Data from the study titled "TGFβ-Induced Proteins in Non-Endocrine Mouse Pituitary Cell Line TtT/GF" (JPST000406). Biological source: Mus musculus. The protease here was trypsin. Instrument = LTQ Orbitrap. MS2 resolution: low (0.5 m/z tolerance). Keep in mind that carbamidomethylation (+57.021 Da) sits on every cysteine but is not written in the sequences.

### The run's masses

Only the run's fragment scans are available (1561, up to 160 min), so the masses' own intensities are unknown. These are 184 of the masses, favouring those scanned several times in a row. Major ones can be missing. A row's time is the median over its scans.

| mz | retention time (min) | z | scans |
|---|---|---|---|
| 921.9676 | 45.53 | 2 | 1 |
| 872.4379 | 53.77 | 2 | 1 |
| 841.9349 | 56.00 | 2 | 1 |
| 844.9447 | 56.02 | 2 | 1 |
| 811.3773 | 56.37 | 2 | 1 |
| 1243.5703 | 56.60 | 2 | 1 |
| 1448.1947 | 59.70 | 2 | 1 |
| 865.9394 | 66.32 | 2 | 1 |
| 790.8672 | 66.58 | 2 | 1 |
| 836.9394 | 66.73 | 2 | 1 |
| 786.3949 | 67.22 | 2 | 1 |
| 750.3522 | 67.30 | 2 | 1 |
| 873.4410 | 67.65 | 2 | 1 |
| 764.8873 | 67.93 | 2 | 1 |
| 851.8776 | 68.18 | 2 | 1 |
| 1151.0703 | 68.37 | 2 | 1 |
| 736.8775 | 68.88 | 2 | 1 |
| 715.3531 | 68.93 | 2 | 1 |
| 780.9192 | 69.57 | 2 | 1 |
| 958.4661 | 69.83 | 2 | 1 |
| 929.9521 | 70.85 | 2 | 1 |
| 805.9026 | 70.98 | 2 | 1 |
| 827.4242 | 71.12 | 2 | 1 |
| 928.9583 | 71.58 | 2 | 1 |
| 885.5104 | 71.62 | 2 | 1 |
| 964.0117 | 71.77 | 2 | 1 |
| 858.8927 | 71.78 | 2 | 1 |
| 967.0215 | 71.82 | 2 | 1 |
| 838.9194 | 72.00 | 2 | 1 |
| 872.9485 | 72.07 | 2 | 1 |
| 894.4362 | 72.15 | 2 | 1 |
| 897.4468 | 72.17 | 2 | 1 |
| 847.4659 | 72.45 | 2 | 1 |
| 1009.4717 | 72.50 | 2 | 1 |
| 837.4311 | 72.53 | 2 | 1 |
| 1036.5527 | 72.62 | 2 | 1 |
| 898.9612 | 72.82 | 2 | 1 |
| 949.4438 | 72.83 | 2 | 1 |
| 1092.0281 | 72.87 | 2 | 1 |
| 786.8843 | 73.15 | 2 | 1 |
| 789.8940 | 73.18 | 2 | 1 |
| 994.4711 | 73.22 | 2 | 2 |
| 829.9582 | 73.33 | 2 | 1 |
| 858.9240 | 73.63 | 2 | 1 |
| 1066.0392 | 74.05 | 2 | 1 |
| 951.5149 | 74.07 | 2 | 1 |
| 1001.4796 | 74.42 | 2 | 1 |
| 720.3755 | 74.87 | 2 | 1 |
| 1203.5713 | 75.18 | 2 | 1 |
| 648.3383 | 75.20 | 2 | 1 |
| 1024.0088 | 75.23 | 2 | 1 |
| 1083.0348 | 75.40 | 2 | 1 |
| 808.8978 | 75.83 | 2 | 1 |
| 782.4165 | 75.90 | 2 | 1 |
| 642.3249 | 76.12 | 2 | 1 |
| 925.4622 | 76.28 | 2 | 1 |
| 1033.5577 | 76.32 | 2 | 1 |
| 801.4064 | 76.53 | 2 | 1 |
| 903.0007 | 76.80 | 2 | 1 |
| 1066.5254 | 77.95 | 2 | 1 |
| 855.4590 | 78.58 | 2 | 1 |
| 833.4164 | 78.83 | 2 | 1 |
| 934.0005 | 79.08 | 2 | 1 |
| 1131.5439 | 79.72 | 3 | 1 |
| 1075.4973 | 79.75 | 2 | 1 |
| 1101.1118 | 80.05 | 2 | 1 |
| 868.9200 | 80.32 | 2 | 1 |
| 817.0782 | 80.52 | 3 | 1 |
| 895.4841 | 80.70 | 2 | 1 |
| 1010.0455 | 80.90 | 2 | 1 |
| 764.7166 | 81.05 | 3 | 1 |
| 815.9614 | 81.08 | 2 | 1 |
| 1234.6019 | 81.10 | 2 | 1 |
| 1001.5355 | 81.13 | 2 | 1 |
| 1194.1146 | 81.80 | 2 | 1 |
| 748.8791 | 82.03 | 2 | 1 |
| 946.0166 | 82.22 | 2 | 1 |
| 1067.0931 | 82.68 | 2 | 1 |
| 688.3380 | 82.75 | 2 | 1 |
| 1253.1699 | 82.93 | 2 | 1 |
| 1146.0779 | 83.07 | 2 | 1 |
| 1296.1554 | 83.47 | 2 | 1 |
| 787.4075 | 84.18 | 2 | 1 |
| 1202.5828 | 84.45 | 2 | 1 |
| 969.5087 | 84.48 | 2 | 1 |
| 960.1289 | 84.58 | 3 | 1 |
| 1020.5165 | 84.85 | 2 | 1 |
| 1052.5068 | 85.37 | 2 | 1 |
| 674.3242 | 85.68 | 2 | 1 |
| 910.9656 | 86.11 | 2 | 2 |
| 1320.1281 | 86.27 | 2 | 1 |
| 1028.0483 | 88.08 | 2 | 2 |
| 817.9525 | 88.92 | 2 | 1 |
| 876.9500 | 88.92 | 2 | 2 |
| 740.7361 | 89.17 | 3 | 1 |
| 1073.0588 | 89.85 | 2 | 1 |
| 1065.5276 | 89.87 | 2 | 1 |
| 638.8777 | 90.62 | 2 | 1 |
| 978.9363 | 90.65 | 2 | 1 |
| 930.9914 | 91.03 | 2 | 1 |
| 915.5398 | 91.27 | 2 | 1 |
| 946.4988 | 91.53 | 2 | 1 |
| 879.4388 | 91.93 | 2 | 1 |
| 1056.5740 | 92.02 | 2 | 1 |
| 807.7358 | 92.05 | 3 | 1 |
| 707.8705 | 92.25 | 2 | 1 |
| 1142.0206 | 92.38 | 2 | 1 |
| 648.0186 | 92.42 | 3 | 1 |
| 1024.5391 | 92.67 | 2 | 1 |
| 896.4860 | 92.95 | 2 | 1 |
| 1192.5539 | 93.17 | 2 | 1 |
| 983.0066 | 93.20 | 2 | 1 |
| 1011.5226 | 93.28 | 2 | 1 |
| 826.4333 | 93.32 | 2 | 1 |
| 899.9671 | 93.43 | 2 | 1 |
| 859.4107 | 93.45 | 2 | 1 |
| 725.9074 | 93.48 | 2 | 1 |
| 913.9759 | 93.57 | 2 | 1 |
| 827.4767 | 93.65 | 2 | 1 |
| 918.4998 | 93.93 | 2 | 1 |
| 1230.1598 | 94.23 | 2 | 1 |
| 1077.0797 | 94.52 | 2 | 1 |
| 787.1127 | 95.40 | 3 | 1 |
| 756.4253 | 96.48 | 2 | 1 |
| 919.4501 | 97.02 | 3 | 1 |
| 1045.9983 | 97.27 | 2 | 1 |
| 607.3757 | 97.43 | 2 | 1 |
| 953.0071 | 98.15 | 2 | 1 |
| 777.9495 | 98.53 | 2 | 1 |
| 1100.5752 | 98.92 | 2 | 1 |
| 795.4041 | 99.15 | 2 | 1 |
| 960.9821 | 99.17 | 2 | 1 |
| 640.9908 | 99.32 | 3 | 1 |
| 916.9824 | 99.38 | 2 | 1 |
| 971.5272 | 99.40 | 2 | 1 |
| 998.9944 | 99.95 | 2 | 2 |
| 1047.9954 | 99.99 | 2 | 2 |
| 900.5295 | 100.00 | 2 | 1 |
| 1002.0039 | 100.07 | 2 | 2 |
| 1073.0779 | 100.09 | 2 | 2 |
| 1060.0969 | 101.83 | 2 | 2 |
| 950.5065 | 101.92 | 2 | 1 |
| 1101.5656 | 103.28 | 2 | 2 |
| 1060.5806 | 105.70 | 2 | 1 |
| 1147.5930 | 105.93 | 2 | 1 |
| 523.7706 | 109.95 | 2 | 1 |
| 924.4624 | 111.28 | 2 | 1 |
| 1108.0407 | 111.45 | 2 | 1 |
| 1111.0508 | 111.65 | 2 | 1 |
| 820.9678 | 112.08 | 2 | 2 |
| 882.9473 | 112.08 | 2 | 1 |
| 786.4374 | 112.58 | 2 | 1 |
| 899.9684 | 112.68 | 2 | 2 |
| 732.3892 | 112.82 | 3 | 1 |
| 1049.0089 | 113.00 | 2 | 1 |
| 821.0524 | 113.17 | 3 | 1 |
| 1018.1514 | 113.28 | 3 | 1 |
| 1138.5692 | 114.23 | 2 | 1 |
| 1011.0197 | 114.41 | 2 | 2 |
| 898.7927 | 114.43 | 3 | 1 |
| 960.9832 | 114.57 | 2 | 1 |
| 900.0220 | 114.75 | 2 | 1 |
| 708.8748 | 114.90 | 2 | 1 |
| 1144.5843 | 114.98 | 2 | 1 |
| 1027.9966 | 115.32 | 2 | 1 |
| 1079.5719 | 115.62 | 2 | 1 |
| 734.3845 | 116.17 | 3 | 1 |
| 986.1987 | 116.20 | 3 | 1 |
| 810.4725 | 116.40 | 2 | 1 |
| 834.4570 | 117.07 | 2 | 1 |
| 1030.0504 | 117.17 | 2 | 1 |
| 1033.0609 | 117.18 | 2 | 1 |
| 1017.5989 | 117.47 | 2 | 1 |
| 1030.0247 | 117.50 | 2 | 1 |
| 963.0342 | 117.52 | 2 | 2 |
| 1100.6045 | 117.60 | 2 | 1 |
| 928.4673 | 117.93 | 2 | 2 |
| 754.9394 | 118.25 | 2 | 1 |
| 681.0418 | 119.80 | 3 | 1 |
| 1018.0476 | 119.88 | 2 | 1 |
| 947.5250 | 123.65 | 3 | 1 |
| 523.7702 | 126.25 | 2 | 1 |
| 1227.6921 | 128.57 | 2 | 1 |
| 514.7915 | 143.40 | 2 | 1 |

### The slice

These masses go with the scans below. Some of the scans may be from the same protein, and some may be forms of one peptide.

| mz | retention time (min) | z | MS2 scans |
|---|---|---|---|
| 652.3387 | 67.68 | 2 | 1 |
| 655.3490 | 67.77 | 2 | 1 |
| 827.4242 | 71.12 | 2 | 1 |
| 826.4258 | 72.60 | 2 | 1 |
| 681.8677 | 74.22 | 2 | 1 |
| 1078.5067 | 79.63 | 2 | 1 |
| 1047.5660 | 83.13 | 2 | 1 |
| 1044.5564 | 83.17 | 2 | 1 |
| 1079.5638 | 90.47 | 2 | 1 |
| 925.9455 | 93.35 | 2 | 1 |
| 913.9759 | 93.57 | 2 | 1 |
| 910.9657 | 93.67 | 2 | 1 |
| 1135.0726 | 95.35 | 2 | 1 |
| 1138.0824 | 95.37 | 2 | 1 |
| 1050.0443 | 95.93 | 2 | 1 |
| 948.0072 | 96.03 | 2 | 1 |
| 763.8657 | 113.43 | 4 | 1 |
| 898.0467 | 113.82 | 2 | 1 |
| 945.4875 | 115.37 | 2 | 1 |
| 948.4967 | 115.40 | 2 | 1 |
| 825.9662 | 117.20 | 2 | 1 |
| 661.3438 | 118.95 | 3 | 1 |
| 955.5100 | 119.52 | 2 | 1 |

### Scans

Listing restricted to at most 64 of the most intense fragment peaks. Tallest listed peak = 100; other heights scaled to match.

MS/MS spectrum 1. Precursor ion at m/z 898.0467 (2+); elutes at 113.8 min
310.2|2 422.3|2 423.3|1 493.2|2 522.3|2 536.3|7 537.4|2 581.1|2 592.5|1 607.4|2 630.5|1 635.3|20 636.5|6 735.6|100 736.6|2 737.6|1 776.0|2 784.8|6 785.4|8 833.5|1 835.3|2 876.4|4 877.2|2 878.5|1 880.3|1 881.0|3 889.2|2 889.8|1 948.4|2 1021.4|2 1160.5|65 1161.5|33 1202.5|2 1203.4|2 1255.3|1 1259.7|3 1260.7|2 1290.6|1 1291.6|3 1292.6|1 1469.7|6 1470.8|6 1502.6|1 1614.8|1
Best hit: LLVPLVPDLQDVAQLR(+6.02) (almost certain, 99%)
Peak labels:
| m/z | ion |
|---|---|
| 735.6 | y13++ |
| 1160.5 | y10 |
| 1161.5 | y10 13C |
| 635.3 | b6 |
| 785.4 | y14++ |
| 536.3 | b5 |
| 636.5 | b6 13C |
| 1470.8 | y13 13C |
| 1469.7 | y13 |
| 1259.7 | y11 |
| 948.4 | y8 |
| 835.3 | y7 |
| 1260.7 | y11 13C |
| 537.4 | b5 13C |
| 493.2 | y4 |
| 1614.8 | b15 |

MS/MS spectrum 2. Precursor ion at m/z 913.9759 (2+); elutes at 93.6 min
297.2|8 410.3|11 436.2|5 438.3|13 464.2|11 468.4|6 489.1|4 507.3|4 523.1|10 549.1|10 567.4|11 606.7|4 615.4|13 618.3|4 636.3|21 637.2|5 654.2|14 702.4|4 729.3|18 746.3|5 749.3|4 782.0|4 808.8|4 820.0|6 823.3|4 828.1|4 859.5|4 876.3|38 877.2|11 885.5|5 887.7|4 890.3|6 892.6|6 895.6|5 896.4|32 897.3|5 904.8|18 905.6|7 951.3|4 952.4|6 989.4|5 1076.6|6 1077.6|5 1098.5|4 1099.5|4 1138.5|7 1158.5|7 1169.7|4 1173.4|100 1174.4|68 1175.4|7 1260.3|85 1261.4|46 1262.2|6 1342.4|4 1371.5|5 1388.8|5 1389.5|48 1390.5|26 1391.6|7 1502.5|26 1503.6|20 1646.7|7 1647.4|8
Best hit: GPGLLESPSIFNFTADR(+6.02) (almost certain, 99%)
Peak labels:
| m/z | ion |
|---|---|
| 1173.4 | y10 |
| 1260.3 | y11 |
| 1174.4 | y10 13C |
| 1389.5 | y12 |
| 1261.4 | y11 13C |
| 876.3 | y7 |
| 1502.5 | y13 |
| 1390.5 | y12 13C |
| 636.3 | b7-H2O |
| 1503.6 | y13 13C |
| 904.8 | prec-H2O++ |
| 729.3 | y6 |
| 654.2 | b7 |
| 438.3 | b5 |
| 615.4 | y5 |
| 877.2 | y7 13C |
| 410.3 | a5 |
| 567.4 | b6 |
| 549.1 | b6-H2O |
| 297.2 | a4 |
| 1646.7 | b16 |
| 468.4 | y4 |
| 637.2 | b7-H2O 13C |
| 989.4 | y8 |
| 885.5 | y16++ |
| 1371.5 | y12-H2O |
| 951.3 | b10 |
| 1342.4 | b13-NH3 |
| 1098.5 | b11 |

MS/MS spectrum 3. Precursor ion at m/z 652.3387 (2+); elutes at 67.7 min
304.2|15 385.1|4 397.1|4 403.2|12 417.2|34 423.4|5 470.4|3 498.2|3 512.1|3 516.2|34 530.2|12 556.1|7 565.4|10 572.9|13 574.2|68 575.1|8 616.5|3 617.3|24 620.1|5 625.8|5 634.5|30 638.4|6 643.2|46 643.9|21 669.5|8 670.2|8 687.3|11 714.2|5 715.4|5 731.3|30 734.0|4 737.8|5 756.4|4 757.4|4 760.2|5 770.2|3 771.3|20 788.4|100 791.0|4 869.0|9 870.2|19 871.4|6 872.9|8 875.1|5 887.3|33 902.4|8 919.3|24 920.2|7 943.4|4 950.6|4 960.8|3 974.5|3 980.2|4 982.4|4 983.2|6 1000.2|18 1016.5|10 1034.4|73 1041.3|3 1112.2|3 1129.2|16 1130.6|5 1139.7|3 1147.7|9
Best hit: GVIDMGNSLIER (almost certain, 99%)
Peak labels:
| m/z | ion |
|---|---|
| 788.4 | y7 |
| 1034.4 | y9 |
| 574.2 | y10++ |
| 643.2 | prec-H2O++ |
| 417.2 | y3 |
| 516.2 | b5 |
| 887.3 | b9 |
| 731.3 | y6 |
| 617.3 | y5 |
| 919.3 | y8 |
| 771.3 | y7-NH3 |
| 870.2 | b9-NH3 |
| 304.2 | y2 |
| 572.9 | b6 |
| 530.2 | y4 |
| 687.3 | b7 |
| 565.4 | y10-H2O++ |
| 1016.5 | y9-H2O |
| 1147.7 | y10 |
| 902.4 | y8-NH3 |
| 670.2 | b7-NH3 |
| 920.2 | y8 13C |
| 982.4 | b10-H2O |
| 385.1 | b4 |
| 498.2 | b5-H2O |

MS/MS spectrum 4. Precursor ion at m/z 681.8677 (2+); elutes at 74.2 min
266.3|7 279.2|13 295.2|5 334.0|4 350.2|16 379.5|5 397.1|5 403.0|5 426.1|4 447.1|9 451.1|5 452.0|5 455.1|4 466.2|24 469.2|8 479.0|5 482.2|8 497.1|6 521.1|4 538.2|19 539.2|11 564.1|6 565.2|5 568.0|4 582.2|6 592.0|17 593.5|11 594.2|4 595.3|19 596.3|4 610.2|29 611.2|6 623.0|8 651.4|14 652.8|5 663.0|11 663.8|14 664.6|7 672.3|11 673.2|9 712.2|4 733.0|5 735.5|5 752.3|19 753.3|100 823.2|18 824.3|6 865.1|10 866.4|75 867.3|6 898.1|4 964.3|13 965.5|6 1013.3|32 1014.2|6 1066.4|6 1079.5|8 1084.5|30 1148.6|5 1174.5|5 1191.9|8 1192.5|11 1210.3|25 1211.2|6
Best hit: YDAFLASESLIK(+6.02) (almost certain, 99%)
Peak labels:
| m/z | ion |
|---|---|
| 753.3 | y7 |
| 866.4 | y8 |
| 1013.3 | y9 |
| 1084.5 | y10 |
| 610.2 | b5 |
| 1210.3 | b11 |
| 466.2 | y4 |
| 595.3 | y5 |
| 592.0 | b5-H2O |
| 350.2 | b3 |
| 279.2 | b2 |
| 1192.5 | b11-H2O |
| 1079.5 | b10-H2O |
| 469.2 | a4 |
| 266.3 | y2 |
| 1014.2 | y9 13C |
| 1211.2 | b11 13C |
| 582.2 | a5 |
| 497.1 | b4 |
| 1066.4 | y10-H2O |
| 611.2 | b5 13C |
| 867.3 | y8 13C |
| 479.0 | b4-H2O |
| 735.5 | y7-H2O |
| 596.3 | y5 13C |

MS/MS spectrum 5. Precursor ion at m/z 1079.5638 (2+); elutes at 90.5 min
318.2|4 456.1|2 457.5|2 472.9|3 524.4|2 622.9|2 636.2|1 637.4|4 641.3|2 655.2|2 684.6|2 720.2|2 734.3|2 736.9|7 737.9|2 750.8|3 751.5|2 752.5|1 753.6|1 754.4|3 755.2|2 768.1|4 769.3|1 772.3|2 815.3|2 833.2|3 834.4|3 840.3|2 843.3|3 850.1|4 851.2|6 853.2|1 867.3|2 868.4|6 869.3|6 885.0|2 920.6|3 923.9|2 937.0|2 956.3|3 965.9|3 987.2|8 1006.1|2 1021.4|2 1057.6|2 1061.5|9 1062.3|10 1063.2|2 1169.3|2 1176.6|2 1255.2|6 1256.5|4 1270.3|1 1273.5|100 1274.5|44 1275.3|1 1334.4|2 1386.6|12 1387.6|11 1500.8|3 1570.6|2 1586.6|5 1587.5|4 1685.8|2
Best hit: NNEDVSIIPPLFTVSVDHR(+6.02) (highly likely, 90%)
Peak labels:
| m/z | ion |
|---|---|
| 1273.5 | y11 |
| 1274.5 | y11 13C |
| 1386.6 | y12 |
| 1387.6 | y12 13C |
| 1062.3 | b10-NH3 or y9-NH3 |
| 1061.5 | b10-H2O or y9-H2O |
| 868.4 | b8-NH3 |
| 1586.6 | y14 |
| 318.2 | y2 |
| 637.4 | y11++ |
| 1256.5 | y11-NH3 |
| 1587.5 | y14 13C |
| 843.3 | y15++ |
| 472.9 | b4 |
| 1685.8 | y15 |

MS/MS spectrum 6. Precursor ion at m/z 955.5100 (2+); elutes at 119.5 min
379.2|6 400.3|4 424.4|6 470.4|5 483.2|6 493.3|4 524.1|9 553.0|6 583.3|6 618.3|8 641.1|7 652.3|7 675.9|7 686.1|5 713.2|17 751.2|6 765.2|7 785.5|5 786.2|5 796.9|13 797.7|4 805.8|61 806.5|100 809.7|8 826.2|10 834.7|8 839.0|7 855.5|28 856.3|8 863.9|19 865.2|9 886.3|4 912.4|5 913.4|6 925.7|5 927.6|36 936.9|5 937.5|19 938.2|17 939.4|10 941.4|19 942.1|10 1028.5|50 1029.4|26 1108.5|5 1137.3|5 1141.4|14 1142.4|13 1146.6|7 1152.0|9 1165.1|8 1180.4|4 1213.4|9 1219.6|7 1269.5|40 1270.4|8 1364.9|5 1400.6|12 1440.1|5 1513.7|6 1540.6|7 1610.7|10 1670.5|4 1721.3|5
Best hit: VTVPLMGAISDLCEALSK(+6.02) (almost certain, 99%)
Peak labels:
| m/z | ion |
|---|---|
| 805.8 | y15++ |
| 1028.5 | y9 |
| 1269.5 | y12 |
| 855.5 | y16++ |
| 1029.4 | y9 13C |
| 941.4 | y8 |
| 713.2 | y6 |
| 1141.4 | y10 |
| 796.9 | y15-H2O++ |
| 1400.6 | y13 |
| 1610.7 | y15 |
| 826.2 | y7 |
| 1270.4 | y12 13C |
| 1540.6 | b15-NH3 |
| 1513.7 | y14 |
| 379.2 | b4-H2O |
| 751.2 | b8-H2O |

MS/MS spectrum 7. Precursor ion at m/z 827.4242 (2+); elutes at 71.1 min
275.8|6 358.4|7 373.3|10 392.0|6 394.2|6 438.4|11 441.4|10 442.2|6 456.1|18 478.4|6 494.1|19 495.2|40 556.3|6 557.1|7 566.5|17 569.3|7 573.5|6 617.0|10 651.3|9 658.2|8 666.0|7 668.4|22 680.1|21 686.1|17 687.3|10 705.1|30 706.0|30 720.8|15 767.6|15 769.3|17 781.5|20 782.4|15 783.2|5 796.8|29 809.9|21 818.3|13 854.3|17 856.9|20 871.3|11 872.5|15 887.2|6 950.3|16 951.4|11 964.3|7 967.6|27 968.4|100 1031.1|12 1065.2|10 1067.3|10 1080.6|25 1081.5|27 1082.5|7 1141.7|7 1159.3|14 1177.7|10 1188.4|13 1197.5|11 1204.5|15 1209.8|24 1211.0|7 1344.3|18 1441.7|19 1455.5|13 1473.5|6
Best hit: LVTMQIWDTAGQER(+6.02) (almost certain, 99%)
Peak labels:
| m/z | ion |
|---|---|
| 968.4 | y8 |
| 495.2 | y4 |
| 1081.5 | y9 |
| 668.4 | b6-H2O |
| 1441.7 | y12 |
| 872.5 | b7 |
| 782.4 | y7 |
| 818.3 | prec-H2O++ |
| 1082.5 | y9 13C |
| 556.3 | b5-NH3 |
| 783.2 | y7 13C |

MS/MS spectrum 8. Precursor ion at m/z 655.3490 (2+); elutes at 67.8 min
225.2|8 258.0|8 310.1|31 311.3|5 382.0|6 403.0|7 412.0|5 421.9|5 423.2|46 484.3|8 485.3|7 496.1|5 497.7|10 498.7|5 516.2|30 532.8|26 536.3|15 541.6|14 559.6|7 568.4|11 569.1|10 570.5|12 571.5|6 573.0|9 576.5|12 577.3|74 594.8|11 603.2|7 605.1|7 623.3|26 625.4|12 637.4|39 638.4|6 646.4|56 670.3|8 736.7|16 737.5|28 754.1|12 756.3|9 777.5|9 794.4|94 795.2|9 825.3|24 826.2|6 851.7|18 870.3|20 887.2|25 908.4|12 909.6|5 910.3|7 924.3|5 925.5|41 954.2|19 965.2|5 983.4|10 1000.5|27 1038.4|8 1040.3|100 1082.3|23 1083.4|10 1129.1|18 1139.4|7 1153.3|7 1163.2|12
Against scan 3, this peptide measures about 6.02 Da heavier. Shared peaks include scan 3's b5. Moved by the same mass: scan 3's y2 to 310.1, y3 to 423.2, y4 to 536.3, y5 to 623.3, y6 to 737.5.
Best hit: GVIDMGNSLIER(+6.02) (almost certain, 99%)
Peak labels:
| m/z | ion |
|---|---|
| 1040.3 | y9 |
| 794.4 | y7 |
| 577.3 | y10++ |
| 646.4 | prec-H2O++ |
| 423.2 | y3 |
| 925.5 | y8 |
| 310.1 | y2 |
| 516.2 | b5 |
| 737.5 | y6 |
| 1000.5 | b10 |
| 623.3 | y5 |
| 870.3 | b9-NH3 |
| 536.3 | y4 |
| 908.4 | y8-NH3 |
| 983.4 | b10-NH3 |
| 795.2 | y7 13C |
| 756.3 | b8-H2O |
| 909.6 | y8-NH3 13C |

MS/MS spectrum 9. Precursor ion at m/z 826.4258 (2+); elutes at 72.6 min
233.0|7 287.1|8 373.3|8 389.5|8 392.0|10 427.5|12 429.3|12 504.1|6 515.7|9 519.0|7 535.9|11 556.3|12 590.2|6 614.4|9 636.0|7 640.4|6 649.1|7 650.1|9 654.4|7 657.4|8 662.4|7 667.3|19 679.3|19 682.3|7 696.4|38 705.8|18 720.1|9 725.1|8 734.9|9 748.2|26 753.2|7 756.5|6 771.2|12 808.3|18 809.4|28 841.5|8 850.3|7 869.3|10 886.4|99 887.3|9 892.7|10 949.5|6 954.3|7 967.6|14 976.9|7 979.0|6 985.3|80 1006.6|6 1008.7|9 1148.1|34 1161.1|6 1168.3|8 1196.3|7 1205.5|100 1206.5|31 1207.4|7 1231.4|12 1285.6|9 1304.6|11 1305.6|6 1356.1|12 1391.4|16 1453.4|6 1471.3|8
Best hit: FISVGYVDNTEFVR(+6.02) (almost certain, 99%)
Peak labels:
| m/z | ion |
|---|---|
| 1205.5 | y10 |
| 886.4 | y7 |
| 985.3 | y8 |
| 696.4 | y12++ |
| 1148.1 | y9 |
| 1206.5 | y10 13C |
| 667.3 | b6 |
| 1391.4 | y12 |
| 556.3 | y4 |
| 429.3 | b4-H2O |
| 771.2 | y6 |
| 1304.6 | y11 |
| 869.3 | y7-NH3 |
| 887.3 | y7 13C |
| 657.4 | y5 |
| 649.1 | b6-H2O |
| 233.0 | a2 |
| 504.1 | b5 |
| 640.4 | y5-NH3 |
| 1305.6 | y11 13C |

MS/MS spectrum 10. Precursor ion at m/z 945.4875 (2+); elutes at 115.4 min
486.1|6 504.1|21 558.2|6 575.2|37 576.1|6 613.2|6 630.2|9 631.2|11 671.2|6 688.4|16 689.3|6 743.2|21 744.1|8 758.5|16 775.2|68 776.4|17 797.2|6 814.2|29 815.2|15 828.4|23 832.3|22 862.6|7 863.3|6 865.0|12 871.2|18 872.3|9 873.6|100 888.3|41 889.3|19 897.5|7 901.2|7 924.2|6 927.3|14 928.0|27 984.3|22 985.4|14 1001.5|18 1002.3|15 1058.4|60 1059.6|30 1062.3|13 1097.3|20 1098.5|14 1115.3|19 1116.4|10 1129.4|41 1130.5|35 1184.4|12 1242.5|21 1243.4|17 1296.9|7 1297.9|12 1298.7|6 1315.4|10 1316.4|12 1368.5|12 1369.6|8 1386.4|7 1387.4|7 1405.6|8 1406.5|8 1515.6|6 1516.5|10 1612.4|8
Best hit: GSPDQYLAGLLSLAENNK (almost certain, 99%)
Peak labels:
| m/z | ion |
|---|---|
| 873.6 | y16++ |
| 775.2 | y7 |
| 1058.4 | y10 |
| 1129.4 | y11 |
| 888.3 | y8 |
| 575.2 | y5 |
| 1130.5 | y11 13C |
| 1059.6 | y10 13C |
| 814.2 | b8-H2O |
| 832.3 | b8 |
| 984.3 | b10-H2O or y9-NH3 |
| 743.2 | b7-H2O |
| 1242.5 | y12 |
| 504.1 | y4 |
| 1097.3 | b11-H2O |
| 1115.3 | b11 |
| 1001.5 | y9 |
| 871.2 | b9-H2O or y8-NH3 |
| 1243.4 | y12 13C |
| 776.4 | y7 13C |
| 688.4 | y6 |
| 1184.4 | b12-H2O |
| 1368.5 | b14-H2O |
| 631.2 | b6-NH3 |
| 1116.4 | b11 13C |
| 1315.4 | b13 |
| 630.2 | b6-H2O |
| 1405.6 | y13 |
| 1406.5 | y13 13C |
| 1386.4 | b14 |
| 1387.4 | b14 13C |
| 689.3 | y6 13C |
| 486.1 | y4-H2O |
| 671.2 | y6-NH3 |
| 576.1 | y5 13C |
| 558.2 | y5-NH3 |

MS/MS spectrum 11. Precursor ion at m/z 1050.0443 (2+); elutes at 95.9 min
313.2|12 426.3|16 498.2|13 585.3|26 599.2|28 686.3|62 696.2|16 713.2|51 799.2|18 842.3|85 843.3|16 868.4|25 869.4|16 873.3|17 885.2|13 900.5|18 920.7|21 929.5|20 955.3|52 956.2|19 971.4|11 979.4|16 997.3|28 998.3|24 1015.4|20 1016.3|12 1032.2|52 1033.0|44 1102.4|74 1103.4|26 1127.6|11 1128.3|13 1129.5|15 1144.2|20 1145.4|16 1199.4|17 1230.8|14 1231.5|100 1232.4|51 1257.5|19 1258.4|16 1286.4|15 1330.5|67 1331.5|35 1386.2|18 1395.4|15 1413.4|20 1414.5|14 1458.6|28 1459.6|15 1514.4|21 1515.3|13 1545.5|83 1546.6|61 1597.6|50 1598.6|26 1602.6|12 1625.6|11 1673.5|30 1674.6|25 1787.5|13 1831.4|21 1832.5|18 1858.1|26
Best hit: LQALQSQVEFLEQSMVDK(+6.02) (almost certain, 99%)
Peak labels:
| m/z | ion |
|---|---|
| 1231.5 | y10 |
| 842.3 | y7 |
| 1545.5 | y13 |
| 1102.4 | y9 |
| 1330.5 | y11 |
| 1546.6 | y13 13C |
| 955.3 | y8 |
| 1232.4 | y10 13C |
| 713.2 | y6 |
| 1331.5 | y11 13C |
| 1673.5 | y14 |
| 1458.6 | y12 |
| 997.3 | b9 |
| 1103.4 | y9 13C |
| 585.3 | y5 |
| 868.4 | b8 |
| 1674.6 | y14 13C |
| 1144.2 | b10 |
| 929.5 | y16++ |
| 956.2 | y8 13C |
| 1257.5 | b11 |
| 696.2 | y6-NH3 |
| 1145.4 | b10 13C |
| 426.3 | b4 |
| 979.4 | b9-H2O |
| 843.3 | y7 13C |
| 869.4 | b8 13C |
| 1258.4 | b11 13C |
| 1459.6 | y12 13C |
| 498.2 | y4 |
| 313.2 | b3 |
| 1127.6 | b10-NH3 |

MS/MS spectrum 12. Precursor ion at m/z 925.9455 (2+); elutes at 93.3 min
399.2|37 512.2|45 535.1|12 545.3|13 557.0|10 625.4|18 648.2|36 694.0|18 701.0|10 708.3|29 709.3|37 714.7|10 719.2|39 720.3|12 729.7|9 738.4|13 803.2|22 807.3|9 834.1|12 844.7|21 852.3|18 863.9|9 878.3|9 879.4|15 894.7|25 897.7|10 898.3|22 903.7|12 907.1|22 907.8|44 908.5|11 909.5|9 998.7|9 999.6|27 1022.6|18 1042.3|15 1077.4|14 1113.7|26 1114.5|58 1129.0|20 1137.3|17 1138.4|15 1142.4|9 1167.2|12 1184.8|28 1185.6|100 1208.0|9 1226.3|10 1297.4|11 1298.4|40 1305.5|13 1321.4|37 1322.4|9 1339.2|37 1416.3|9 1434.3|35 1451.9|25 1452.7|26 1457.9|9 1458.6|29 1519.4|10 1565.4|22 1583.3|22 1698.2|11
Best hit: SGTFCLADTCLLLMDK(+6.02) (almost certain, 99%)
Peak labels:
| m/z | ion |
|---|---|
| 1185.6 | y10 |
| 1114.5 | y9 |
| 512.2 | y4 |
| 1298.4 | y11 |
| 719.2 | b7-H2O |
| 399.2 | y3 |
| 1321.4 | b12-H2O |
| 709.3 | a7 |
| 648.2 | b6-H2O |
| 1458.6 | y12 |
| 999.6 | y8 |
| 1452.7 | b13 |
| 898.3 | y7 |
| 625.4 | y5 |
| 852.3 | b8 |
| 738.4 | y6 |
| 720.3 | b7-H2O 13C |
| 535.1 | b5-H2O |
| 1226.3 | b11 |
| 729.7 | y12++ |
| 1322.4 | b12-H2O 13C |

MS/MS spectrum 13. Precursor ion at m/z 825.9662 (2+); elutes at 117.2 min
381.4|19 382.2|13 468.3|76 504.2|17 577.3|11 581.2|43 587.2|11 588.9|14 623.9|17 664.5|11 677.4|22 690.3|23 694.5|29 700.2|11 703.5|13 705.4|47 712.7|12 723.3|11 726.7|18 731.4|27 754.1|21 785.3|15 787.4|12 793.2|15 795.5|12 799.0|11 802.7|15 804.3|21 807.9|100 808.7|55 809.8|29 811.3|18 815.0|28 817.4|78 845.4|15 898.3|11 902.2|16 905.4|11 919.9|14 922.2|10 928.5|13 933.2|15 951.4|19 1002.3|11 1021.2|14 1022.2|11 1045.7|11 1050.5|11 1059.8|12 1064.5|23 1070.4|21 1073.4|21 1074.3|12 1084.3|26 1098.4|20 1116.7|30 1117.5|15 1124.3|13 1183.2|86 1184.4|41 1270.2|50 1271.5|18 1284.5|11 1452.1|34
Best hit: CVDLVIQELISTVR(+6.02) (about even, 45%); else something else (about even, 55%)
Peak labels:
| m/z | ion |
|---|---|
| 468.3 | y4 |
| 581.2 | y5 |
| 694.5 | y6 |
| 1064.5 | y9 |
| 1070.4 | b9 |
| 381.4 | y3 |
| 951.4 | y8 |
| 811.3 | b7-NH3 |
| 700.2 | b6 |
| 587.2 | b5 |

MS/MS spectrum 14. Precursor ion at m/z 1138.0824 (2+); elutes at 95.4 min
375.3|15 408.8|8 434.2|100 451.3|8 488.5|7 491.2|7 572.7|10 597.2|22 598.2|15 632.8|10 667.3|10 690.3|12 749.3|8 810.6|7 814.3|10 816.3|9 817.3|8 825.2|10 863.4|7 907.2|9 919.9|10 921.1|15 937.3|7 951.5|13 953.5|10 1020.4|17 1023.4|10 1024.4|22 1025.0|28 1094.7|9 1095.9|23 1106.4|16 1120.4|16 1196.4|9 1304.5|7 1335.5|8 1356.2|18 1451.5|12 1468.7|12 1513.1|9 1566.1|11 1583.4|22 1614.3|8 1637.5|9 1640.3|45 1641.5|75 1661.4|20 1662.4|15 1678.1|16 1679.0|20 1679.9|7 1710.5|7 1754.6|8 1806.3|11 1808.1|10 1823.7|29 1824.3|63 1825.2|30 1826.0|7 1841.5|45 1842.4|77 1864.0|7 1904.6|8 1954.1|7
Best hit: VQFFIGDLCNQQDLYPALK(+6.02) (almost certain, 99%)
Peak labels:
| m/z | ion |
|---|---|
| 434.2 | y4 |
| 1640.3 | y14 |
| 1841.5 | b15 |
| 1823.7 | b15-H2O |
| 597.2 | y5 |
| 1024.4 | y17++ |
| 375.3 | b3 |
| 1451.5 | y12-NH3 |
| 1468.7 | y12 |
| 953.5 | y8 |
| 825.2 | y7 |
| 1304.5 | b11-H2O |

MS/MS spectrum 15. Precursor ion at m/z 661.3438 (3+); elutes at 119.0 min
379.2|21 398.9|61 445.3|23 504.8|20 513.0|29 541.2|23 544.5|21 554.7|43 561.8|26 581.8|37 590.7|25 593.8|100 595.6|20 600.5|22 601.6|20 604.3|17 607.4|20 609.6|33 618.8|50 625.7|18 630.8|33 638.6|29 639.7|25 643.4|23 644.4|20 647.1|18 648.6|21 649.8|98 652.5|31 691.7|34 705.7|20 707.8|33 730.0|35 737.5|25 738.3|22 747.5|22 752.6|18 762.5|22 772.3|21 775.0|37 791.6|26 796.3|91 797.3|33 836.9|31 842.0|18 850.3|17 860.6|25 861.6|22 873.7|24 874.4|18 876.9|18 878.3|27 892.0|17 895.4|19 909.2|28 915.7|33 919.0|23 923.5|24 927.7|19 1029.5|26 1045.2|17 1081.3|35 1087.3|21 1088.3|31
Best hit: EK(+6.02)QLFSGVEGGPEGCK(+6.02)NK(+6.02) (highly likely, 90%)
Peak labels:
| m/z | ion |
|---|---|
| 593.8 | y11++ |
| 796.3 | b7 or y15++ |
| 398.9 | b7++ |
| 618.8 | b12++ or y17+++ |
| 915.7 | b17++ |
| 652.5 | b5 |
| 513.0 | b9++ |
| 791.6 | b15++ |
| 541.2 | b10++ |
| 747.5 | y6 |
| 544.5 | y10++ |
| 895.4 | b8 |

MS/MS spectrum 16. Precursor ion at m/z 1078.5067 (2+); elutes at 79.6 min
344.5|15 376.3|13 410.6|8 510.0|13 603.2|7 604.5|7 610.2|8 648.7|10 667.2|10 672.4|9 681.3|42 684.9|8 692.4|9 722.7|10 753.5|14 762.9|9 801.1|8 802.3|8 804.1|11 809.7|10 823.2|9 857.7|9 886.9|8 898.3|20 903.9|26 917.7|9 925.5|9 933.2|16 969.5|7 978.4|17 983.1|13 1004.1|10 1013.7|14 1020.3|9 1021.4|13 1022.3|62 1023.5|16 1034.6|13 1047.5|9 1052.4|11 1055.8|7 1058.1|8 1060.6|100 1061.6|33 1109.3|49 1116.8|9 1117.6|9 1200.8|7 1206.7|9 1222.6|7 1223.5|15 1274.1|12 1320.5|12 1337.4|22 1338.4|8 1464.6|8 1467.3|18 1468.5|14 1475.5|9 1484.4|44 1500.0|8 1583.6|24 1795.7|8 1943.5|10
Best hit: SPFLQVFNNSPDESSYYR(+6.02) (almost certain, 99%)
Peak labels:
| m/z | ion |
|---|---|
| 1022.3 | y8 |
| 1109.3 | y9 |
| 1484.4 | y12 |
| 681.3 | y5 |
| 903.9 | y15-H2O++ |
| 1583.6 | y13 |
| 1337.4 | y11 |
| 933.2 | b8 |
| 1223.5 | y10 |
| 1475.5 | b13 |
| 1047.5 | b9 |
| 672.4 | b6 |
| 1795.7 | b16-NH3 |
| 1338.4 | y11 13C |
| 802.3 | b7-NH3 |
| 603.2 | y10-H2O++ |

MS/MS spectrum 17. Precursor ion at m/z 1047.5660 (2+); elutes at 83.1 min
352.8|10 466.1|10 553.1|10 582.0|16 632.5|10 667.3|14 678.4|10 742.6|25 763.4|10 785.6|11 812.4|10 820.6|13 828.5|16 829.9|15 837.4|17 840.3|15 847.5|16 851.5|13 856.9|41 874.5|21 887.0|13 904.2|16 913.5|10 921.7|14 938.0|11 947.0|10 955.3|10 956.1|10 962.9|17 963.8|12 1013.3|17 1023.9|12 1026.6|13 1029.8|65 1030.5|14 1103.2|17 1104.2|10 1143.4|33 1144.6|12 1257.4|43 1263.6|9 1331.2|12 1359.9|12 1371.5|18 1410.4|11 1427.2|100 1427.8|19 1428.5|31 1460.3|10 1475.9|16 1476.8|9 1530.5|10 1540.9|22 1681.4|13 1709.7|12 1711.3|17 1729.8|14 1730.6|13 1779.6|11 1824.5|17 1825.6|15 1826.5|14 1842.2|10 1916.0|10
Best hit: AILQQLGLNSTCDDSILVK(+6.02) (more likely than not, 75%); else something else (less likely, 25%)
Peak labels:
| m/z | ion |
|---|---|
| 1257.4 | y11 |
| 1143.4 | y10 |
| 1540.9 | y14 |
| 1427.8 | y13 |
| 837.4 | b8 |
| 1729.8 | b16 |
| 667.3 | b6 |
| 820.6 | b8-NH3 |
| 1144.6 | y10 13C |
| 955.3 | y8 |

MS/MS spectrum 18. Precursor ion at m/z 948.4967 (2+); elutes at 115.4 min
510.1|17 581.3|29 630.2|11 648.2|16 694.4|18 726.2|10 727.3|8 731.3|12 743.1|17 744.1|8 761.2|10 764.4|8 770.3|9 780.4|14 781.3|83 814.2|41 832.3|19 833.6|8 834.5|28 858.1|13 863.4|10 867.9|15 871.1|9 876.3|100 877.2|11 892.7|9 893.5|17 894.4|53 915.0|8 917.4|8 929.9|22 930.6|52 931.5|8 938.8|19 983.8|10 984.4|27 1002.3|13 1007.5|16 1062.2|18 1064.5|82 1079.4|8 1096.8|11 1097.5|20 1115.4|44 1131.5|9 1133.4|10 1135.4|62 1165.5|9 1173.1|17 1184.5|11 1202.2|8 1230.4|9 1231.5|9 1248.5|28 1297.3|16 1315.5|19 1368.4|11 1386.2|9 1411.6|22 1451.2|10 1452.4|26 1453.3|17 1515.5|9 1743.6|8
Relative to scan 10, the neutral mass is about 6.02 Da heavier. Shared peaks include scan 10's b8, b11 and b13. Shifted by that mass: that scan's y4 to 510.1, y5 to 581.3, y7 to 781.3, y8 to 894.4, y9 to 1007.5.
Best hit: GSPDQYLAGLLSLAENNK(+6.02) (almost certain, 99%)
Peak labels:
| m/z | ion |
|---|---|
| 876.3 | y16++ |
| 781.3 | y7 |
| 1064.5 | y10 |
| 1135.4 | y11 |
| 894.4 | y8 |
| 1115.4 | b11 |
| 814.2 | b8-H2O |
| 581.3 | y5 |
| 1248.5 | y12 |
| 984.4 | b10-H2O |
| 1411.6 | y13 |
| 1097.5 | b11-H2O |
| 1315.5 | b13 |
| 832.3 | b8 |
| 510.1 | y4 |
| 743.1 | b7-H2O |
| 1007.5 | y9 |
| 648.2 | b6 |
| 1002.3 | b10 |
| 1184.5 | b12-H2O |
| 630.2 | b6-H2O |
| 761.2 | b7 |
| 770.3 | y14++ |
| 764.4 | y7-NH3 |
| 1743.6 | b17 |

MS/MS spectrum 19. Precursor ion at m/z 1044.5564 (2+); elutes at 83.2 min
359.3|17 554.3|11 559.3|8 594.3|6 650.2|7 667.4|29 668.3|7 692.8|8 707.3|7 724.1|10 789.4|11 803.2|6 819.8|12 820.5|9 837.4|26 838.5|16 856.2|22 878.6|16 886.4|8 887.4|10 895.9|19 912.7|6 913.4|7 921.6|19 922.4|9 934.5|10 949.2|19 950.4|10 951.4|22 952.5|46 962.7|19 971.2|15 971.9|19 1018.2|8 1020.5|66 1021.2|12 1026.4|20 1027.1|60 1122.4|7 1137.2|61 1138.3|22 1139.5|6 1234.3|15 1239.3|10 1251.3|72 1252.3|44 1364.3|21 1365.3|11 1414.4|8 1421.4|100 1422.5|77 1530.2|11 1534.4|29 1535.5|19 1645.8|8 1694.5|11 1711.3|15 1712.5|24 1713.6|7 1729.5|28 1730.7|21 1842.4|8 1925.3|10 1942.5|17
Best hit: AILQQLGLNSTCDDSILVK (almost certain, 99%)
Peak labels:
| m/z | ion |
|---|---|
| 1421.4 | y13 |
| 1422.5 | y13 13C |
| 1251.3 | y11 |
| 1020.5 | b10-H2O |
| 1137.2 | y10 |
| 952.5 | y17++ |
| 1252.3 | y11 13C |
| 667.4 | b6 |
| 1534.4 | y14 |
| 1729.5 | b16 |
| 837.4 | b8 |
| 1712.5 | b16-NH3 |
| 951.4 | b9 |
| 1138.3 | y10 13C |
| 1364.3 | y12 |
| 895.9 | y16++ |
| 1535.5 | y14 13C |
| 949.2 | y8 |
| 838.5 | b8 13C |
| 1234.3 | y11-NH3 |
| 554.3 | b5 |
| 1365.3 | y12 13C |
| 789.4 | y7 |
| 724.1 | b7 |
| 950.4 | y8 13C |
| 1414.4 | b13 |
| 559.3 | y5 |
| 1842.4 | b17 |
| 1645.8 | y15-NH3 |
| 1122.4 | b11-NH3 |
| 707.3 | b7-NH3 |
| 668.3 | b6 13C |
| 650.2 | b6-NH3 |
| 1713.6 | b16-NH3 13C |

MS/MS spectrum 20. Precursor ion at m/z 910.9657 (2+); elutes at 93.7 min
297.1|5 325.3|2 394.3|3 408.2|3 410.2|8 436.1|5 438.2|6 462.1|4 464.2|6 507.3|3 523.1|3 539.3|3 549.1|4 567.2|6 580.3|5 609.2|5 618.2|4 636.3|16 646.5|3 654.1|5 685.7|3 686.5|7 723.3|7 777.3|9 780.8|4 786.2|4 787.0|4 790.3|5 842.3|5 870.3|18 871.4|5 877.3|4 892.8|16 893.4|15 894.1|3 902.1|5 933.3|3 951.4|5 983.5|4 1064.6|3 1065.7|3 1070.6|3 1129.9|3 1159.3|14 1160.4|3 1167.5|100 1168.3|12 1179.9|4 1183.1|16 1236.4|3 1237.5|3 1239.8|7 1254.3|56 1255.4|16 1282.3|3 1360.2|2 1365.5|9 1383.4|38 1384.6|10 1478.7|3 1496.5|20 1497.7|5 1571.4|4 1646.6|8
Relative to scan 2, the neutral mass is about 6.02 Da lighter. The peaks in common include scan 2's b5, b6, b7, b10 and b16. Moved by the same mass: that scan's y4 to 462.1, y5 to 609.2, y6 to 723.3, y7 to 870.3, y8 to 983.5.
Best hit: GPGLLESPSIFNFTADR (almost certain, 99%)
Peak labels:
| m/z | ion |
|---|---|
| 1167.5 | y10 |
| 1254.3 | y11 |
| 1383.4 | y12 |
| 1496.5 | y13 |
| 870.3 | y7 |
| 1255.4 | y11 13C |
| 636.3 | b7-H2O |
| 1168.3 | y10 13C |
| 1384.6 | y12 13C |
| 1365.5 | y12-H2O |
| 1646.6 | b16 |
| 410.2 | a5 |
| 723.3 | y6 |
| 438.2 | b5 |
| 567.2 | b6 |
| 609.2 | y5 |
| 654.1 | b7 |
| 297.1 | a4 |
| 951.4 | b10 |
| 871.4 | y7 13C |
| 549.1 | b6-H2O |
| 462.1 | y4 |
| 983.5 | y8 |
| 933.3 | b10-H2O |
| 539.3 | a6 |
| 1237.5 | y11-NH3 |
| 1478.7 | y13-H2O |
| 1236.4 | y11-H2O |
| 325.3 | b4 |

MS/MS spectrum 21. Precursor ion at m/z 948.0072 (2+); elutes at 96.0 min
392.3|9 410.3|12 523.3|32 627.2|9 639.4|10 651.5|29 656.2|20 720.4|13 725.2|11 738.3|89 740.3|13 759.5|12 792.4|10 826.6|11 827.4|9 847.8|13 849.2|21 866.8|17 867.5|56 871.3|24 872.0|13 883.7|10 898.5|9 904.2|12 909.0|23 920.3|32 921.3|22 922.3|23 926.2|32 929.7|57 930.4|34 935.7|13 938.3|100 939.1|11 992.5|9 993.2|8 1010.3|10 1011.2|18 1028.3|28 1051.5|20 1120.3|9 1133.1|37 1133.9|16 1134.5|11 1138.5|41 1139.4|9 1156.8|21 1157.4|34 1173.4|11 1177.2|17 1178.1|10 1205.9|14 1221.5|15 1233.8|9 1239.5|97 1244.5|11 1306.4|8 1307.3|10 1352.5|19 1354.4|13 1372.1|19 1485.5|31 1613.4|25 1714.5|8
Best hit: LENWITSLAESQLQTR(+6.02) (almost certain, 99%)
Peak labels:
| m/z | ion |
|---|---|
| 938.3 | y8 |
| 1239.5 | y11 |
| 738.3 | y6 |
| 867.5 | y7 |
| 1138.5 | y10 |
| 1157.4 | b10 |
| 523.3 | y4 |
| 1485.5 | b13 |
| 1028.3 | b9 |
| 1051.5 | y9 |
| 656.2 | b5 |
| 1352.5 | y12 |
| 1011.2 | b9-NH3 |
| 1221.5 | y11-H2O |
| 740.3 | b6-NH3 |
| 410.3 | y3 |
| 1244.5 | b11 |
| 1010.3 | b9-H2O |
| 1714.5 | b15 |

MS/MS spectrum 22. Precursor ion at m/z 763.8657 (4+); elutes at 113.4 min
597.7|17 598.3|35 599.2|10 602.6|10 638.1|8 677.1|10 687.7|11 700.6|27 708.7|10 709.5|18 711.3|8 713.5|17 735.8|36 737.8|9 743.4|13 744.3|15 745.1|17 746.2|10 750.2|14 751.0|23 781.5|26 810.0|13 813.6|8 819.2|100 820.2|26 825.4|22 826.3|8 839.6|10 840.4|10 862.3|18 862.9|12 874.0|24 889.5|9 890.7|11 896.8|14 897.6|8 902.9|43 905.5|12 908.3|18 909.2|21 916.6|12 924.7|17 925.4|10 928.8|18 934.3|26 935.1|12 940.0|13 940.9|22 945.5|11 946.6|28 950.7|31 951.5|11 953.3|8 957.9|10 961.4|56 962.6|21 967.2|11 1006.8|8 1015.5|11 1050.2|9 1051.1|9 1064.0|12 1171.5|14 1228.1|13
Best hit: TNISDEESEQATEMLVHNAQNLMQSVK(+6.02) (almost certain, 99%)
Peak labels:
| m/z | ion |
|---|---|
| 598.3 | y5 |
| 825.4 | y7 |
| 1171.5 | b21++ |
| 810.0 | y14++ |
| 1228.1 | b22++ |
| 599.2 | y5 13C |
| 957.9 | b17++ |
| 889.5 | b16++ |
| 953.3 | y8 |
| 826.3 | y7 13C |
| 711.3 | y6 |

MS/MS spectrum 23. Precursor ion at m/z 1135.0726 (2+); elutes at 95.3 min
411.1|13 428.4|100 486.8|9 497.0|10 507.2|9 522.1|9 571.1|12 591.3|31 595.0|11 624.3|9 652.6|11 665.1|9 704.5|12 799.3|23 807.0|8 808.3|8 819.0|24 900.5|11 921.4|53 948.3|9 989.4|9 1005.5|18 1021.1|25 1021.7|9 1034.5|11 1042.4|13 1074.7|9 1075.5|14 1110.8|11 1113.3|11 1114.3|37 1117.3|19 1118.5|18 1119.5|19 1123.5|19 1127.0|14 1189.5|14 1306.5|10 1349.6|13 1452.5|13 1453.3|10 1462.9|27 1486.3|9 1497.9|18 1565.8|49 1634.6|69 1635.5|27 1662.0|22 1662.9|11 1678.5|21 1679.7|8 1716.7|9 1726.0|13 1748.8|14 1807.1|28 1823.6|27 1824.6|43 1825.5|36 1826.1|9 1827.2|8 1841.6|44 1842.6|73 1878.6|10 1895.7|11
Relative to scan 14, this peptide measures about 6.02 Da lighter. Shared peaks include scan 14's b15. Shifted by that mass, divided by the ion's charge: that scan's y4 to 428.4, y5 to 591.3, y14 to 1634.6, y17++ to 1021.7.
Best hit: VQFFIGDLCNQQDLYPALK (almost certain, 99%)
Peak labels:
| m/z | ion |
|---|---|
| 428.4 | y4 |
| 1634.6 | y14 |
| 1565.8 | b13 |
| 1841.6 | b15 |
| 1824.6 | b15-NH3 |
| 1825.5 | b15-NH3 13C |
| 591.3 | y5 |
| 1823.6 | b15-H2O |
| 1635.5 | y14 13C |
| 1678.5 | b14 |
| 1075.5 | y9 |
| 1189.5 | y10 |
| 411.1 | y4-NH3 |
| 1349.6 | y11 |
| 704.5 | y6 |
| 522.1 | b4 |
| 1021.7 | y17++ |
| 1679.7 | b14 13C |

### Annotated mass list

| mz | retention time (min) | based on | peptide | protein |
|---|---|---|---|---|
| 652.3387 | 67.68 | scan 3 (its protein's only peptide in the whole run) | GVIDMGNSLIER | Sptan1 (rests on one peptide) |
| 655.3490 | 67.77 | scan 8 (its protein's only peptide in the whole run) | GVIDMGNSLIER(+6.02) | Sptan1 (rests on one peptide) |
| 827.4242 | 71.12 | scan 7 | LVTMQIWDTAGQER(+6.02) | Rab7a |
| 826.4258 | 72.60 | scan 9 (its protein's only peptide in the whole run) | FISVGYVDNTEFVR(+6.02) | H2-D1 (rests on one peptide) |
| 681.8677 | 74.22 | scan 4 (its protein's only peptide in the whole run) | YDAFLASESLIK(+6.02) | Rpl10a (rests on one peptide) |
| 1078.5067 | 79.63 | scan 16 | SPFLQVFNNSPDESSYYR(+6.02) | Sec23b (or a close relative) |
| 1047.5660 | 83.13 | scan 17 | AILQQLGLNSTCDDSILVK(+6.02) (uncertain) | Hk1, if the peptide is right |
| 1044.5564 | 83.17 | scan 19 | AILQQLGLNSTCDDSILVK | Hk1 |
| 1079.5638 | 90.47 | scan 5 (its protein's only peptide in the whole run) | NNEDVSIIPPLFTVSVDHR(+6.02) | Ssr4 (rests on one peptide) |
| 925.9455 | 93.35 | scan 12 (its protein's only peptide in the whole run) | SGTFCLADTCLLLMDK(+6.02) | Ptpn1 (rests on one peptide) |
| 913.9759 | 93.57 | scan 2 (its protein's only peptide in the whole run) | GPGLLESPSIFNFTADR(+6.02) | Larp4b (rests on one peptide) |
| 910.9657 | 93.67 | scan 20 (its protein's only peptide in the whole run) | GPGLLESPSIFNFTADR | Larp4b (rests on one peptide) |
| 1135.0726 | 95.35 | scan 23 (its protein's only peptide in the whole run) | VQFFIGDLCNQQDLYPALK | Nsdhl (rests on one peptide) |
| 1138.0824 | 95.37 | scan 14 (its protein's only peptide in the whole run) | VQFFIGDLCNQQDLYPALK(+6.02) | Nsdhl (rests on one peptide) |
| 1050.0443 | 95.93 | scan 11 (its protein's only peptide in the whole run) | LQALQSQVEFLEQSMVDK(+6.02) | Myo18a (rests on one peptide) |
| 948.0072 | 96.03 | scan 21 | LENWITSLAESQLQTR(+6.02) | Stat3 |
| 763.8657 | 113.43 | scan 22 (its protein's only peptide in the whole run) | TNISDEESEQATEMLVHNAQNLMQSVK(+6.02) | Vcl (rests on one peptide) |
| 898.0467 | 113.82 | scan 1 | LLVPLVPDLQDVAQLR(+6.02) | Esyt1 |
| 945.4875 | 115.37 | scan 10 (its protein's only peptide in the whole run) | GSPDQYLAGLLSLAENNK | Tatdn1 (rests on one peptide) |
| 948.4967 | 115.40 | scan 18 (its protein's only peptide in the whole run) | GSPDQYLAGLLSLAENNK(+6.02) | Tatdn1 (rests on one peptide) |
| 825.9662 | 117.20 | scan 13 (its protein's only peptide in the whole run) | CVDLVIQELISTVR(+6.02) (only a guess) | Dnm2, if the peptide is right (rests on one peptide) |
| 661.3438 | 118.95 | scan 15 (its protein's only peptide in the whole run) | EK(+6.02)QLFSGVEGGPEGCK(+6.02)NK(+6.02) | Ice2 (rests on one peptide) |
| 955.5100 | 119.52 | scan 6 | VTVPLMGAISDLCEALSK(+6.02) | Usp4 |